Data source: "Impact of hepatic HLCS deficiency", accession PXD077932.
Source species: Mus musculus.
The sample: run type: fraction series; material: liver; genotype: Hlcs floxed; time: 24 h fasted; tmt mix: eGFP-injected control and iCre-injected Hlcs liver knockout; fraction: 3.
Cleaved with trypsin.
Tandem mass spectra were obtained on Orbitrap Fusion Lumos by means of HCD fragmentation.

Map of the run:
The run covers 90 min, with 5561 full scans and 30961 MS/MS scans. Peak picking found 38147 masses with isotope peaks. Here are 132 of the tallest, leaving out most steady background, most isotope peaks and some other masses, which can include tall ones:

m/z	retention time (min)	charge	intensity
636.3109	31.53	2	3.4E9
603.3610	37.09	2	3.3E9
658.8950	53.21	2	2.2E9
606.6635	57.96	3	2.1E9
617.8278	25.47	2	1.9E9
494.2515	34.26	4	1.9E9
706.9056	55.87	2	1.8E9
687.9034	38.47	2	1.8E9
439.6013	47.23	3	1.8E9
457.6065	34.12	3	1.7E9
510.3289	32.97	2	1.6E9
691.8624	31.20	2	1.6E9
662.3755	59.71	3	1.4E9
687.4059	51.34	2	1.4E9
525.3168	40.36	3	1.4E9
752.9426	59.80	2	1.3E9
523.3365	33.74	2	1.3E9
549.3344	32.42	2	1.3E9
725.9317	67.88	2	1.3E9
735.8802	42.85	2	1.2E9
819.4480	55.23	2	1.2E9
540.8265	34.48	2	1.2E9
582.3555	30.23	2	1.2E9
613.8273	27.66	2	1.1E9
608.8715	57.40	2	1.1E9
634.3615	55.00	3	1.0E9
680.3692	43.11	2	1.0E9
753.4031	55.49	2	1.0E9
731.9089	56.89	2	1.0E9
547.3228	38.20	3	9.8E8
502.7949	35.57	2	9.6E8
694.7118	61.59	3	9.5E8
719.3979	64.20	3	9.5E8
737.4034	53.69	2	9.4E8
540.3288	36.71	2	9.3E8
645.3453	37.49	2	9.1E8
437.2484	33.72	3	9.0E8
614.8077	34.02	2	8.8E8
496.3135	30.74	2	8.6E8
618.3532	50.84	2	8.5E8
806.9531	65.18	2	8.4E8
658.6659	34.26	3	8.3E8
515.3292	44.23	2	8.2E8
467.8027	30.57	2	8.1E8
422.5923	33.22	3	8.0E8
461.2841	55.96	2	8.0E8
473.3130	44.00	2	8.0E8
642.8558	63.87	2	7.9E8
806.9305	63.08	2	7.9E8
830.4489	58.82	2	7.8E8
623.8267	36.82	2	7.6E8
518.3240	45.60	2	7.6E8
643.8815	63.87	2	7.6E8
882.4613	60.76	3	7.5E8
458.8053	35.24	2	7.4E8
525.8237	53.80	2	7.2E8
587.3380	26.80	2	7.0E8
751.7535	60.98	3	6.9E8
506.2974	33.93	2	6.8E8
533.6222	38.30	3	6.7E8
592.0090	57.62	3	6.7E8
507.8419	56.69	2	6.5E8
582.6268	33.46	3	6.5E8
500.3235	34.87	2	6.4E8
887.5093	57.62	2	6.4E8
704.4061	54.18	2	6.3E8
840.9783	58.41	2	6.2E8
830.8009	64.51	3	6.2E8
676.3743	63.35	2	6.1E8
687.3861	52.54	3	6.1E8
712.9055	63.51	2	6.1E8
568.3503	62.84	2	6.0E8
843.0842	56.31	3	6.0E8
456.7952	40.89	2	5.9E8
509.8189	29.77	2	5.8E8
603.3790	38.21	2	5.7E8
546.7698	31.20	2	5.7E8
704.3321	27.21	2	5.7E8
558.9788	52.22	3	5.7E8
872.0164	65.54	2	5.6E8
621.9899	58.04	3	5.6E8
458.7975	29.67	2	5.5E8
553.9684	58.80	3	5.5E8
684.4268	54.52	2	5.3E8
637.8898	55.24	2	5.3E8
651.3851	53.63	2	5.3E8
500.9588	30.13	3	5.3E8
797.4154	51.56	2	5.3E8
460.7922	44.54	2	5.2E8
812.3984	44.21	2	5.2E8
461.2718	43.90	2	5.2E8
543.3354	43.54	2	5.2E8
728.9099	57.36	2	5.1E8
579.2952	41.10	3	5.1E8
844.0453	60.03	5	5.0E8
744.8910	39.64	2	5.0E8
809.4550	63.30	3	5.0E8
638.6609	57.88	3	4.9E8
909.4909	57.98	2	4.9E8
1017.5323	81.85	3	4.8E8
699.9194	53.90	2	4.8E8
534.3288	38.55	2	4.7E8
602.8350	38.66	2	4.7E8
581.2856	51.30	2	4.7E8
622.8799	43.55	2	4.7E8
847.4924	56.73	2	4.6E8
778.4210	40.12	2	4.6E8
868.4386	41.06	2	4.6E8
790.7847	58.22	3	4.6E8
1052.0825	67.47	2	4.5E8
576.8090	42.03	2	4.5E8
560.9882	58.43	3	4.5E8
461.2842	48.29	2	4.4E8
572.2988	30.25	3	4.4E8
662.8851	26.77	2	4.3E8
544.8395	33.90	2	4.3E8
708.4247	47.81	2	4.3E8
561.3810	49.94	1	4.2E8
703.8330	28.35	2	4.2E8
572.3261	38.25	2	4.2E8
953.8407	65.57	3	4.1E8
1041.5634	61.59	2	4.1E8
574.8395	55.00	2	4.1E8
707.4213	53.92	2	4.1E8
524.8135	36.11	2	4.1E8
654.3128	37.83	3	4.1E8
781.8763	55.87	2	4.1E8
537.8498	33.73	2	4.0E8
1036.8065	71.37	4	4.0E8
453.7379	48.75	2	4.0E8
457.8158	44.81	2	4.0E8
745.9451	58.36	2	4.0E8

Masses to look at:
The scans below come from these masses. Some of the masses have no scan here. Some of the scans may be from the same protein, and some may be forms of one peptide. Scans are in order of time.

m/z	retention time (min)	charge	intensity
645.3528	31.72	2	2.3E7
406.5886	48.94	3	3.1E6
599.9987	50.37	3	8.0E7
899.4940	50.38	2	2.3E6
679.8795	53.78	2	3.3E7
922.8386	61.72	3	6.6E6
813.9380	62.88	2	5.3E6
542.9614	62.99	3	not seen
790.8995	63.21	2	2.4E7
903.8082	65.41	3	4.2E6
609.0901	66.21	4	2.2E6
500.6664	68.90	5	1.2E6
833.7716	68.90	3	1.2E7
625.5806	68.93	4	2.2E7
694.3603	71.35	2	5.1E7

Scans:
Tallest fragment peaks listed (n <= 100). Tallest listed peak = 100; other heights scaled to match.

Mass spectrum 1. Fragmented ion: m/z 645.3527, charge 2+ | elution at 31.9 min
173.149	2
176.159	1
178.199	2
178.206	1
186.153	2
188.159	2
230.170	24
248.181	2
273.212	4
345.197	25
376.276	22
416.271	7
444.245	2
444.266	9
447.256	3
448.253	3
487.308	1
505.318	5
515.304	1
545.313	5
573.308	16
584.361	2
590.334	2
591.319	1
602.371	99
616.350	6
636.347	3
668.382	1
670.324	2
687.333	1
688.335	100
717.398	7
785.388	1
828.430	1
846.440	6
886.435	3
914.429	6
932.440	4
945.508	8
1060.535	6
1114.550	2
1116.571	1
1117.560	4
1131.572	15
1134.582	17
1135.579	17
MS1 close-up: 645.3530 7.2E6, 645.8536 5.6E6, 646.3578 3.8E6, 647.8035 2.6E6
Ranking:
- [+229.1629]-DVEDPEK[+229.1629], very strong
Protein: Electron transfer flavoprotein regulatory factor 1 (Etfrf1, Q91V16)
Interpreted peaks: cleaved tag (230.170); b1 (345.197); y1 (376.276); a2 (416.271); b2 (444.266); y2-H2O (487.308); y2 (505.318); a3 (545.313); b3 (573.308); y3-H2O (584.361); y3 (602.371); p-H2O++ (636.347); b4-H2O (670.324); b4 (688.335); y4 (717.398); b5 (785.388); y5-H2O (828.430); y5 (846.440); a6 (886.435); b6 (914.429); y6 (945.508)

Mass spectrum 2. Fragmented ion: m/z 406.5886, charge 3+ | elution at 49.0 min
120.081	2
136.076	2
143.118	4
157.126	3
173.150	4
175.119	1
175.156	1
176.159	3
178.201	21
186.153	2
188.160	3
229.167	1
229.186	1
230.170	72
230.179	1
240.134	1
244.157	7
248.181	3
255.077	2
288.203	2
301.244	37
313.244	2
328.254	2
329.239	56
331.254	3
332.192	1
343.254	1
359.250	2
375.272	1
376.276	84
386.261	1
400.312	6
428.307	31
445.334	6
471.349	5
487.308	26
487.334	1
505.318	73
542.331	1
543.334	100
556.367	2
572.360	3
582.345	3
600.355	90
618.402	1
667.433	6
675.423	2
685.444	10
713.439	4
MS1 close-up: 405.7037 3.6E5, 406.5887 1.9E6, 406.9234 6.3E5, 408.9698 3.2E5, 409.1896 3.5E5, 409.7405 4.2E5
Ranking:
- [+229.1629]-VVDGLEK[+229.1629], very strong
Protein: Catechol O-methyltransferase (Comt, O88587)
Interpreted peaks: cleaved tag (230.170); y2-H2O++ (244.157); a1 (301.244); b1 (329.239); y1-NH3 (359.250); y1 (376.276); a2 (400.312); b2 (428.307); y2-H2O (487.308); y2 (505.318); b3 (543.334); a4 (572.360); b4-H2O (582.345); b4 (600.355); y3 (618.402); y4 (675.423); a5 (685.444); b5 (713.439)

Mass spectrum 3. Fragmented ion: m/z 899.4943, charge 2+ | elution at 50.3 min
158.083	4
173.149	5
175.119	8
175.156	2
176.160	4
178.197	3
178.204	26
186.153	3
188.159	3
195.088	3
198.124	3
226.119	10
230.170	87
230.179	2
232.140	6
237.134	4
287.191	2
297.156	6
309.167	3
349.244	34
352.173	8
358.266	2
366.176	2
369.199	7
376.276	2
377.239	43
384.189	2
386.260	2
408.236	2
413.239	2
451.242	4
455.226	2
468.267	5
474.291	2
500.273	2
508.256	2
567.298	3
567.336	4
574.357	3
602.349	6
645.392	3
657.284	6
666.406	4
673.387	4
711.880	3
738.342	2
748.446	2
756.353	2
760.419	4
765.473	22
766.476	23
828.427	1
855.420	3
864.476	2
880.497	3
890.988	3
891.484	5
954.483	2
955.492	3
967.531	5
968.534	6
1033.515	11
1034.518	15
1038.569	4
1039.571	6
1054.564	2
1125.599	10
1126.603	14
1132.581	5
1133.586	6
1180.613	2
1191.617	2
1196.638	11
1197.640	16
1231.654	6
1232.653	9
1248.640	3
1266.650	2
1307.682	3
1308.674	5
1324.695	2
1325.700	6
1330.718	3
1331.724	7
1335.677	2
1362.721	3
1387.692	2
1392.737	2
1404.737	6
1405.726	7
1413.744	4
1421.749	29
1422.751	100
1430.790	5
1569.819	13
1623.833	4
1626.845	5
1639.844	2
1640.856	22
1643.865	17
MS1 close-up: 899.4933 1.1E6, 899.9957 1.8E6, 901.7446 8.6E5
Ranking:
- [+229.1629]-FPQASASDVVVVHGR, very strong
Protein: 3-ketoacyl-CoA thiolase A, peroxisomal (Acaa1a, Q921H8)
Interpreted peaks: y1 (175.119); cleaved tag (230.170); y2 (232.140); int. PQA (297.156); a1 (349.244); y3-NH3 (352.173); y3 (369.199); b1 (377.239); int. PQAS (384.189); int. DVVV (413.239); y4-NH3 (451.242); int. PQASA (455.226); y4 (468.267); b2 (474.291); y5 (567.336); a3 (574.357); b3 (602.349); a4 (645.392); y6 (666.406); b4 (673.387); y7-NH3 (748.446); b5 (760.419); y7 (765.473); y8 (880.497); p-NH3++ (890.988); p-NH3++ 13C (891.484); y9 (967.531); b8 (1033.515); y10 (1038.569); y11 (1125.599); y11 13C (1126.603); b9 (1132.581); b9 13C (1133.586); y12 (1196.638); y12 13C (1197.640); b10 (1231.654); y13 (1324.695); b11 (1330.718); y14 (1421.749)

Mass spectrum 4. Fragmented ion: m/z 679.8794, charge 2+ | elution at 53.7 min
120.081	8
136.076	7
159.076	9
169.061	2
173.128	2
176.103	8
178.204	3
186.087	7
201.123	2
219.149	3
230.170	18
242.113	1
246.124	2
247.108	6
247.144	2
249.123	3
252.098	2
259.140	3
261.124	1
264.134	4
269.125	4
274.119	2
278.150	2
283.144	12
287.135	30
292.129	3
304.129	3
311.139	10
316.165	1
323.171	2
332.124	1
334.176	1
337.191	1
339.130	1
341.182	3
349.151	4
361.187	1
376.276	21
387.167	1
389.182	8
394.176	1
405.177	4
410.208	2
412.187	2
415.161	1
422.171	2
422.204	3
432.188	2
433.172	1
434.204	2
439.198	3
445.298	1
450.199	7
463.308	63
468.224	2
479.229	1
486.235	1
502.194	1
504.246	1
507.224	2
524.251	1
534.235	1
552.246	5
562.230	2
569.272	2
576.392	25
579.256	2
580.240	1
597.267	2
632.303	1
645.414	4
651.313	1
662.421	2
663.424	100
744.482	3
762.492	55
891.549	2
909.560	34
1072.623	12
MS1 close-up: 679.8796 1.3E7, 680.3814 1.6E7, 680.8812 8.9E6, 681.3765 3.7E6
Ranking:
- TGQYFVSISK[+229.1629], very strong
Protein: N-acetyltransferase family 8 member 2 (Nat8f2, Q8CHQ9)
Interpreted peaks: immonium F (120.081); immonium Y (136.076); b2 (159.076); int. SI-CO (173.128); int. GQ (186.087); int. SI (201.123); int. FV-CO (219.149); cleaved tag (230.170); int. FV (247.144); a3 (259.140); int. QY-CO (264.134); b3-H2O (269.125); int. YF-CO (283.144); b3 (287.135); int. QY (292.129); int. YF (311.139); int. FVS-H2O (316.165); int. FVS (334.176); int. GQY (349.151); y1 (376.276); int. YFV (410.208); a4 (422.204); b4-H2O (432.188); b4-NH3 (433.172); int. QYF (439.198); y2-H2O (445.298); b4 (450.199); y2 (463.308); a5 (569.272); y3 (576.392); b5-H2O (579.256); b5-NH3 (580.240); b5 (597.267); y4-H2O (645.414); y4 (663.424); y5-H2O (744.482); y5 (762.492); y6-H2O (891.549); y6 (909.560); y7 (1072.623)

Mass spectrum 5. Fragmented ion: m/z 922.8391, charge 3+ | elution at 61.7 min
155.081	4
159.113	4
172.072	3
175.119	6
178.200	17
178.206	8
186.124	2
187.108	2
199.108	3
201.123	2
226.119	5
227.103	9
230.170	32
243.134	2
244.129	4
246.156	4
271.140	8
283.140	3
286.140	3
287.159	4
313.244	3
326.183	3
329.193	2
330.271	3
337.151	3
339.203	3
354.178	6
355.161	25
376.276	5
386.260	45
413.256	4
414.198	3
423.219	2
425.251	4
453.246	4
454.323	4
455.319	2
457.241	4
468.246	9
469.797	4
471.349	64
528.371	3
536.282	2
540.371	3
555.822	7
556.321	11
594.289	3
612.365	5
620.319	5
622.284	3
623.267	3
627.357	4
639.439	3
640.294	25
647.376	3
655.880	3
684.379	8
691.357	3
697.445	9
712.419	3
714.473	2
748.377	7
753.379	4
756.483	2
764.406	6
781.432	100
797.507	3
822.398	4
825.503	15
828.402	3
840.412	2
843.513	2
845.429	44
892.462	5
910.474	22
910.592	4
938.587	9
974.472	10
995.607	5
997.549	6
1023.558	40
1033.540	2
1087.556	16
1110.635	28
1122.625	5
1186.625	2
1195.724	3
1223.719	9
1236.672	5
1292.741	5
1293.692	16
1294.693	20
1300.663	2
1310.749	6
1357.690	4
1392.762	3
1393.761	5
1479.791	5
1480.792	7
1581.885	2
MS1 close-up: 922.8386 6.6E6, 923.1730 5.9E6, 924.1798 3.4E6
Ranking:
- LK[+229.1629]PEQLGDISVGNVLEPGAGAVM[+15.9949]AR, very strong
Protein: 3-ketoacyl-CoA thiolase A, peroxisomal (Acaa1a, Q921H8)
Interpreted peaks: y1 (175.119); int. PGA (226.119); cleaved tag (230.170); int. SVG (244.129); y2 (246.156); int. VGN (271.140); int. PGAG (283.140); int. LGD (286.140); y3-CH4SO (329.193); int. PEQ-H2O (337.151); int. PGAGA (354.178); int. PEQ (355.161); b5++ (413.256); int. QLGD (414.198); y9++ (423.219); int. PGAGAV (453.246); b2-NH3 (454.323); int. PEQL (468.246); b6++ (469.797); b2 (471.349); b8++ (555.822); y6-CH4SO (556.321); b9++ (612.365); y6 (620.319); y7-CH4SO (627.357); int. PEQLGD (640.294); b10++ (655.880); y8-CH4SO (684.379); y7 (691.357); b4 (697.445); int. K[+229.1629]PEQ (712.419); y8 (748.377); y9-CH4SO (781.432); a5 (797.507); b5 (825.503); y9-NH3 (828.402); y9 (845.429); y10-CH4SO (910.474); a6 (910.592); b6 (938.587); y10 (974.472); b7 (995.607); y11-CH4SO (1023.558); y11 (1087.556); b8 (1110.635); y12-CH4SO (1122.625); y12 (1186.625); a9 (1195.724); b9 (1223.719); y13-CH4SO (1236.672); b10-H2O (1292.741); y14-CH4SO (1293.692); y14-CH4SO 13C (1294.693); y13 (1300.663); b10 (1310.749); y14 (1357.690); y15-CH4SO (1392.762); y15-CH4SO 13C (1393.761); y16-CH4SO (1479.791); y16-CH4SO 13C (1480.792)

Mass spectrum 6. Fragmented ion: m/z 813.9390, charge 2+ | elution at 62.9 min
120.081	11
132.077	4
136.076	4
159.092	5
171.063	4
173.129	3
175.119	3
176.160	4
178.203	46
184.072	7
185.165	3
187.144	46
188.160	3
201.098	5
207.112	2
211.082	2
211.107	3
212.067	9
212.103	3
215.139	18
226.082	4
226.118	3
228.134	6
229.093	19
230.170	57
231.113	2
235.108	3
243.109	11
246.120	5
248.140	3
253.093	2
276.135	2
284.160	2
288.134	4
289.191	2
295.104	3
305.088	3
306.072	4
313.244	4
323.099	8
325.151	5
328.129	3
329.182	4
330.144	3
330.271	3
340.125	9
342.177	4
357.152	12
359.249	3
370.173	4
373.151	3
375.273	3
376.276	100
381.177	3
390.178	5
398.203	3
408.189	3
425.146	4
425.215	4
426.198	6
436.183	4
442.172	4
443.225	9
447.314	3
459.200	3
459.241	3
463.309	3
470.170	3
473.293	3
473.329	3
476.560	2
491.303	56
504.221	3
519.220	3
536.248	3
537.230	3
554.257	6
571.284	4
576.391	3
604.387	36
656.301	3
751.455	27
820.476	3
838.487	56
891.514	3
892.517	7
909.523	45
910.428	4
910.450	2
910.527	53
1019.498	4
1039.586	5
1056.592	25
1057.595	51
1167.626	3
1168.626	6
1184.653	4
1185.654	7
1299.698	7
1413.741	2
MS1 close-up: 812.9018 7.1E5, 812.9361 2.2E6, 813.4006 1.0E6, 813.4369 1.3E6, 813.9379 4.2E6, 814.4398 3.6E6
Ranking:
- TLNNQFASFIDK[+229.1629], very strong
Interpreted peaks: immonium F (120.081); a2 (187.144); int. NN-CO (201.098); int. SF-CO (207.112); b2 (215.139); int. LN (228.134); int. NN (229.093); cleaved tag (230.170); int. SF (235.108); int. NQ (243.109); int. QF-CO (248.140); int. QF (276.135); b3 (329.182); int. LNN (342.177); int. NNQ (357.152); y1-NH3 (359.249); y1 (376.276); int. NQF (390.178); b4-H2O (425.215); b4-NH3 (426.198); b4 (443.225); y2-H2O (473.293); y2 (491.303); int. NNQF (504.221); b5-NH3 (554.257); b5 (571.284); y3 (604.387); y4 (751.455); y5-H2O (820.476); y5 (838.487); y6-H2O (891.514); y6 (909.523); y7 (1056.592); y8-NH3 (1167.626); y8 (1184.653)

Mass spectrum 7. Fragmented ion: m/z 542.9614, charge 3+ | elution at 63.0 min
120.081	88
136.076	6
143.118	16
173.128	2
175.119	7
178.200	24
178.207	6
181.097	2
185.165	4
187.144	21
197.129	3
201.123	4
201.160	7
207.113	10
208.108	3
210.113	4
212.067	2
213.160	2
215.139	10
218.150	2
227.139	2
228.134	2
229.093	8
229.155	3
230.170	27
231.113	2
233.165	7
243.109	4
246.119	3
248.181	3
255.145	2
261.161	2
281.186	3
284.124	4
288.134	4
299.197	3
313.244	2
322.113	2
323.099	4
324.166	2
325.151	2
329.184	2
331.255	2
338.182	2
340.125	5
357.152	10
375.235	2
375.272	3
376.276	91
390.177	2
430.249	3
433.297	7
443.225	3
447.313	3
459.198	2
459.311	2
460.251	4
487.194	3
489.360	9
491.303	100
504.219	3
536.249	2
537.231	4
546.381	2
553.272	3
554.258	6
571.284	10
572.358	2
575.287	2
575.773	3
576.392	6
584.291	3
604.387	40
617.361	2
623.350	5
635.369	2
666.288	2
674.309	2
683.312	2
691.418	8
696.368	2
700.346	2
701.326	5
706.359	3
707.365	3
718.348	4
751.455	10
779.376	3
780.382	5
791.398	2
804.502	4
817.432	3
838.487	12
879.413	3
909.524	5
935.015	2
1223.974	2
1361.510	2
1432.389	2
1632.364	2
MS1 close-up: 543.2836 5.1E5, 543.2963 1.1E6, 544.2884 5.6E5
The same neutral mass as scan 6, at another charge and at about the same time. Shared peaks include that scan's b4, b5, y1, y2, y3, y4, y5 and y6.
Ranking:
- TLNNQFASFIDK[+229.1629], very strong
Interpreted peaks: immonium F (120.081); a2 (187.144); b2-H2O (197.129); b2 (215.139); int. LN (228.134); int. NN (229.093); cleaved tag (230.170); int. FI-CO (233.165); int. NQ (243.109); int. FI (261.161); b3 (329.184); int. NNQ (357.152); y1 (376.276); int. NQF (390.177); b4 (443.225); y2 (491.303); int. NNQF (504.219); b5-H2O (553.272); b5-NH3 (554.258); b5 (571.284); y3 (604.387); b6-H2O (700.346); b6-NH3 (701.326); b6 (718.348); y4 (751.455); y5 (838.487); y6 (909.524)

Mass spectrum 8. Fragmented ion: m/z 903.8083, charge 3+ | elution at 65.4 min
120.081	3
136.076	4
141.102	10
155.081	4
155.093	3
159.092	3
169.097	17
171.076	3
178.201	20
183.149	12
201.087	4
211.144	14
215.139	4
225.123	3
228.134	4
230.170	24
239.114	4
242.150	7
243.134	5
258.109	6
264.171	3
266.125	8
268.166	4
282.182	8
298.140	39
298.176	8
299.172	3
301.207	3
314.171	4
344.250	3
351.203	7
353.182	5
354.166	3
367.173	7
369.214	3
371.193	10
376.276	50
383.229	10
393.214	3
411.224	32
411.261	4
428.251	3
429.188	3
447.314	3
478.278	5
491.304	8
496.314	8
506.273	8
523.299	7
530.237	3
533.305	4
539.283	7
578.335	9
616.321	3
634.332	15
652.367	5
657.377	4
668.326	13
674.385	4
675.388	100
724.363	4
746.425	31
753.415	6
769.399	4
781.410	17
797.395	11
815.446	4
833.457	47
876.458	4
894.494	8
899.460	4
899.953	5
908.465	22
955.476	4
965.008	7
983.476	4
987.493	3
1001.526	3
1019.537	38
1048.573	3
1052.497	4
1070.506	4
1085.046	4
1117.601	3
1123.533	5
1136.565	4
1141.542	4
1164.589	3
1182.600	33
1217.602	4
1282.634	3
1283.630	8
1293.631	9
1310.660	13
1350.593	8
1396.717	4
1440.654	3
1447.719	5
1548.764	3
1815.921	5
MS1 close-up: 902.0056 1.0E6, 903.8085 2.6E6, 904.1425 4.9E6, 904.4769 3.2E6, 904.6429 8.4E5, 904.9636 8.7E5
Ranking:
- LPAELQELPGLTHQYWSAPSDK[+229.1629], very strong
Protein: DNA repair nuclease/redox regulator APEX1 (Apex1, P28352)
Interpreted peaks: immonium Y (136.076); int. PA-CO (141.102); int. PG (155.081); immonium W (159.092); int. PA (169.097); a2 (183.149); int. AE (201.087); b2 (211.144); int. LT (215.139); int. EL-H2O (225.123); cleaved tag (230.170); int. TH (239.114); int. LQ (242.150); int. EL (243.134); int. QE (258.109); b3-H2O (264.171); int. HQ (266.125); int. LPG (268.166); b3 (282.182); int. PAE (298.140); int. AEL (314.171); int. ELQ-H2O (353.182); int. THQ (367.173); int. PGLT (369.214); int. ELQ (371.193); y1 (376.276); a4 (383.229); b4-H2O (393.214); b4 (411.224); int. HQY (429.188); y2 (491.304); int. PGLTH (506.273); int. THQY (530.237); int. PAELQ (539.283); y3 (578.335); int. PGLTHQ (634.332); b6 (652.367); y4-H2O (657.377); int. PAELQE (668.326); y4 (675.388); y10++ (724.363); y5 (746.425); a7 (753.415); b7 (781.410); y6-H2O (815.446); y6 (833.457); b8 (894.494); y14-H2O++ (899.460); y14-NH3++ (899.953); y14++ (908.465); y15++ (965.008); y7-H2O (1001.526); y7 (1019.537); b10 (1048.573); y17-NH3++ (1085.046); y8-H2O (1164.589); y8 (1182.600); y9-NH3 (1293.631); y9 (1310.660); y10 (1447.719); y11 (1548.764); y14 (1815.921)

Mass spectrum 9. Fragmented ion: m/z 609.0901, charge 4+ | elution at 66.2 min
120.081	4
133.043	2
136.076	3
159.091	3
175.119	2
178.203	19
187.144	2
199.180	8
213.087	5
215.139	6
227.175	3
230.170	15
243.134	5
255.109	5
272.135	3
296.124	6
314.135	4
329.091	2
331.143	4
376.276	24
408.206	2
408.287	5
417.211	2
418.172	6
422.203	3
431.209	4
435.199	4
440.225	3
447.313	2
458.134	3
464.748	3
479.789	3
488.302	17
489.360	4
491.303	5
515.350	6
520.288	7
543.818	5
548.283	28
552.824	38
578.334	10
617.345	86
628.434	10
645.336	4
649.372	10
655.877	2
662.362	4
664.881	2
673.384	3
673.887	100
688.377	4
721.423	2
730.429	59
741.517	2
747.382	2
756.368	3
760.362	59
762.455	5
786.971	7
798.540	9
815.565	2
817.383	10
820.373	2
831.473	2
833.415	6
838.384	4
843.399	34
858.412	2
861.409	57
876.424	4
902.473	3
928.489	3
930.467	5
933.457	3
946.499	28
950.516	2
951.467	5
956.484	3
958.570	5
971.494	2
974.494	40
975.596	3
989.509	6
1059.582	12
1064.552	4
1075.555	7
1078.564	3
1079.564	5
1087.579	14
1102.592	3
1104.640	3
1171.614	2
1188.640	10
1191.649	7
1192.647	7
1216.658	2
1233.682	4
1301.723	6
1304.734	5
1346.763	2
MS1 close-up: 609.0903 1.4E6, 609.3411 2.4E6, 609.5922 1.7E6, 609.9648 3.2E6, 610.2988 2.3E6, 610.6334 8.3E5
Ranking:
- DRYLPDTLLLEEC[+57.0215]GLLRK[+229.1629], very strong
Protein: Catechol O-methyltransferase (Comt, O88587)
Interpreted peaks: immonium C(cam) (133.043); immonium Y (136.076); int. TL-CO (187.144); int. LL-CO (199.180); int. PD (213.087); int. TL (215.139); int. LL (227.175); cleaved tag (230.170); int. LE (243.134); b2-NH3 (255.109); b2 (272.135); int. PDT-H2O (296.124); int. PDT (314.135); int. C[+57.0215]GL (331.143); y1 (376.276); y5++ (408.287); b3-NH3 (418.172); b7-H2O++ (422.203); b7++ (431.209); b3 (435.199); y6-NH3++ (479.789); y6++ (488.302); y2-NH3 (515.350); a4 (520.288); y7-H2O++ (543.818); b4 (548.283); y7++ (552.824); y8++ (617.345); y3-NH3 (628.434); b5 (645.336); y9-H2O++ (664.881); y9++ (673.887); y10-H2O++ (721.423); y10++ (730.429); y4-NH3 (741.517); b6 (760.362); y11++ (786.971); y5-NH3 (798.540); y5 (815.565); a7 (833.415); b7-H2O (843.399); b7 (861.409); a8 (946.499); b8-H2O (956.484); y6-NH3 (958.570); b8 (974.494); y6 (975.596); a9 (1059.582); b9 (1087.579); y7 (1104.640); y8-NH3 (1216.658); y8 (1233.682); y9 (1346.763)

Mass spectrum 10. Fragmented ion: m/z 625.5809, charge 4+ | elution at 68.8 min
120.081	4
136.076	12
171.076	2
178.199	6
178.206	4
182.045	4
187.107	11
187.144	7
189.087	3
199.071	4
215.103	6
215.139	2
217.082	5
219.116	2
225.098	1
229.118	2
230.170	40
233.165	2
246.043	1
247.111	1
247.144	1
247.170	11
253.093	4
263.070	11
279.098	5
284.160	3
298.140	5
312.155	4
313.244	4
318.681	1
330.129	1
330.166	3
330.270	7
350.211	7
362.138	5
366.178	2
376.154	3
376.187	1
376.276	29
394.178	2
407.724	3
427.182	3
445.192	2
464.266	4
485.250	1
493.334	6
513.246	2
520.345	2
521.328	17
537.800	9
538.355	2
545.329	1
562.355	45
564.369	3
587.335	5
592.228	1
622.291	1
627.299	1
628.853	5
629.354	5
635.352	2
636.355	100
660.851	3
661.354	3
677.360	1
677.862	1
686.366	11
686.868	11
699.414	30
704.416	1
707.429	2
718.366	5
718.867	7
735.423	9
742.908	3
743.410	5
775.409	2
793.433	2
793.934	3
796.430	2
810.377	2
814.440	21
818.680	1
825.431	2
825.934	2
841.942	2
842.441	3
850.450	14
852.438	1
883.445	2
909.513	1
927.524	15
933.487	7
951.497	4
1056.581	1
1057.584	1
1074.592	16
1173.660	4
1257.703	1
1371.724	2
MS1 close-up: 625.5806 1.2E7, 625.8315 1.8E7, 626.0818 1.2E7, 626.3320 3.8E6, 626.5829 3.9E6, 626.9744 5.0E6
Ranking:
- K[+229.1629]YDVDTLDM[+15.9949]VFLDHWK[+229.1629], very strong
Protein: Catechol O-methyltransferase (Comt, O88587)
Interpreted peaks: immonium F (120.081); immonium Y (136.076); int. DV-CO (187.107); int. TL-CO (187.144); int. DT-CO (189.087); int. DT-H2O (199.071); int. DV (215.103); int. TL (215.139); int. DT (217.082); int. M[+15.9949]V-CO (219.116); int. DH-CO (225.098); int. LD (229.118); cleaved tag (230.170); int. M[+15.9949]V (247.111); int. VF (247.144); int. DH (253.093); int. DM[+15.9949] (263.070); int. YD (279.098); int. DTL-H2O (312.155); b3++ (318.681); int. DVD (330.129); int. DTL (330.166); a1 (330.270); y3++ (350.211); int. DM[+15.9949]V (362.138); int. LDH (366.178); int. LDM[+15.9949] (376.154); int. FLD (376.187); y1 (376.276); int. M[+15.9949]VF (394.178); y4++ (407.724); int. DTLD (445.192); y5++ (464.266); a2 (493.334); int. FLDH (513.246); b2 (521.328); y6++ (537.800); y2-NH3 (545.329); y2 (562.355); y7++ (587.335); y8-CH4SO++ (628.853); y8-CH4SO++ 13C (629.354); b3 (636.355); y8++ (660.851); y8++ 13C (661.354); y9-CH4SO++ (686.366); y9-CH4SO++ 13C (686.868); y3 (699.414); a4 (707.429); y9++ (718.366); y9++ 13C (718.867); b4 (735.423); y11-CH4SO++ (793.433); y11-CH4SO++ 13C (793.934); y4-H2O (796.430); y4 (814.440); y11++ (825.431); y11++ 13C (825.934); b5 (850.450); y5-H2O (909.513); y5 (927.524); b6-H2O (933.487); b6 (951.497); y6-H2O (1056.581); y6-H2O 13C (1057.584); y6 (1074.592); y7 (1173.660); y9-CH4SO (1371.724)

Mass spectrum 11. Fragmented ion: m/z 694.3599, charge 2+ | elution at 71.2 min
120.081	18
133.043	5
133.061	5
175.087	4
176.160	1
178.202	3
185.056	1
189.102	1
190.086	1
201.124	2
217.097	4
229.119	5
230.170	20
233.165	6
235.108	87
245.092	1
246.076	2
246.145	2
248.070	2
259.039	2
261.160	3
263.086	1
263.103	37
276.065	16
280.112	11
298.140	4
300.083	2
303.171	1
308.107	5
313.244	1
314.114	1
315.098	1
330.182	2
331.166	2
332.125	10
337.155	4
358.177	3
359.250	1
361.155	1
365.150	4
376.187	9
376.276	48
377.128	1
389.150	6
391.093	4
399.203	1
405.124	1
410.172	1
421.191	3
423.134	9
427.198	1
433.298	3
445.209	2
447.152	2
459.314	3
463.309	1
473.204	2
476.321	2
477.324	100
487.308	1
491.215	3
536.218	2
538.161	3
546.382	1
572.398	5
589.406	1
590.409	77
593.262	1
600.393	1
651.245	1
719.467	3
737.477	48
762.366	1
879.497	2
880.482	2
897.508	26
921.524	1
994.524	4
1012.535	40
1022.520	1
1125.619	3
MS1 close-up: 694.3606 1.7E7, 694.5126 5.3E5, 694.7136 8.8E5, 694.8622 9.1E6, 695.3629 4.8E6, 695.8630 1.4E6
Ranking:
- DFIDC[+57.0215]FLTK[+229.1629], very strong
Protein: Cytochrome P450 2F2 (Cyp2f2, P33267)
Interpreted peaks: immonium F (120.081); immonium C(cam) (133.043); int. ID-CO (201.124); int. ID (229.119); cleaved tag (230.170); int. FI-CO (233.165); a2 (235.108); b2-H2O (245.092); int. DC[+57.0215]-CO (248.070); int. FI (261.160); b2 (263.103); int. DC[+57.0215] (276.065); int. C[+57.0215]F-CO (280.112); int. C[+57.0215]F (308.107); b3-H2O (358.177); y1-NH3 (359.250); b3 (376.187); y1 (376.276); int. IDC[+57.0215] (389.150); int. C[+57.0215]FL (421.191); int. DC[+57.0215]F (423.134); y2-H2O (459.314); b4-H2O (473.204); y2 (477.324); b4 (491.215); int. FIDC[+57.0215] (536.218); y3-H2O (572.398); y3 (590.409); b5 (651.245); y4-H2O (719.467); y4 (737.477); y5-H2O (879.497); y5-NH3 (880.482); y5 (897.508); y6-H2O (994.524); y6 (1012.535); y7 (1125.619)

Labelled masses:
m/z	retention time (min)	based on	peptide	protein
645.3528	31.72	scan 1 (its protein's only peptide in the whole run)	[+229.1629]-DVEDPEK[+229.1629]	Etfrf1 (rests on one peptide)
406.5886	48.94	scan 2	[+229.1629]-VVDGLEK[+229.1629]	Comt
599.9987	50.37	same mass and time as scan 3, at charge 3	[+229.1629]-FPQASASDVVVVHGR	Acaa1a
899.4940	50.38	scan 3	[+229.1629]-FPQASASDVVVVHGR	Acaa1a
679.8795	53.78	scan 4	TGQYFVSISK[+229.1629]	Nat8f2
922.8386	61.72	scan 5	LK[+229.1629]PEQLGDISVGNVLEPGAGAVM[+15.9949]AR	Acaa1a
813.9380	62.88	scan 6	TLNNQFASFIDK[+229.1629]	-
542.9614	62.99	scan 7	TLNNQFASFIDK[+229.1629]	-
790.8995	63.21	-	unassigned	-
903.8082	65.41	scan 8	LPAELQELPGLTHQYWSAPSDK[+229.1629]	Apex1
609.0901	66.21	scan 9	DRYLPDTLLLEEC[+57.0215]GLLRK[+229.1629]	Comt
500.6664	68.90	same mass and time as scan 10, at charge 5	K[+229.1629]YDVDTLDM[+15.9949]VFLDHWK[+229.1629]	Comt
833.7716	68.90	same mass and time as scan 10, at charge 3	K[+229.1629]YDVDTLDM[+15.9949]VFLDHWK[+229.1629]	Comt
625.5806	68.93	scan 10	K[+229.1629]YDVDTLDM[+15.9949]VFLDHWK[+229.1629]	Comt
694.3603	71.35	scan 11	DFIDC[+57.0215]FLTK[+229.1629]	Cyp2f2

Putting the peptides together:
- Scans 2, 9 and 10: 3 peptides of Catechol O-methyltransferase (Comt, O88587). These scans cover residues 172-205 and 246-252 of its 265 residues.
- Scans 3 and 5: 2 peptides of 3-ketoacyl-CoA thiolase A, peroxisomal (Acaa1a, Q921H8). These scans cover residues 30-44 and 78-102 of its 424 residues.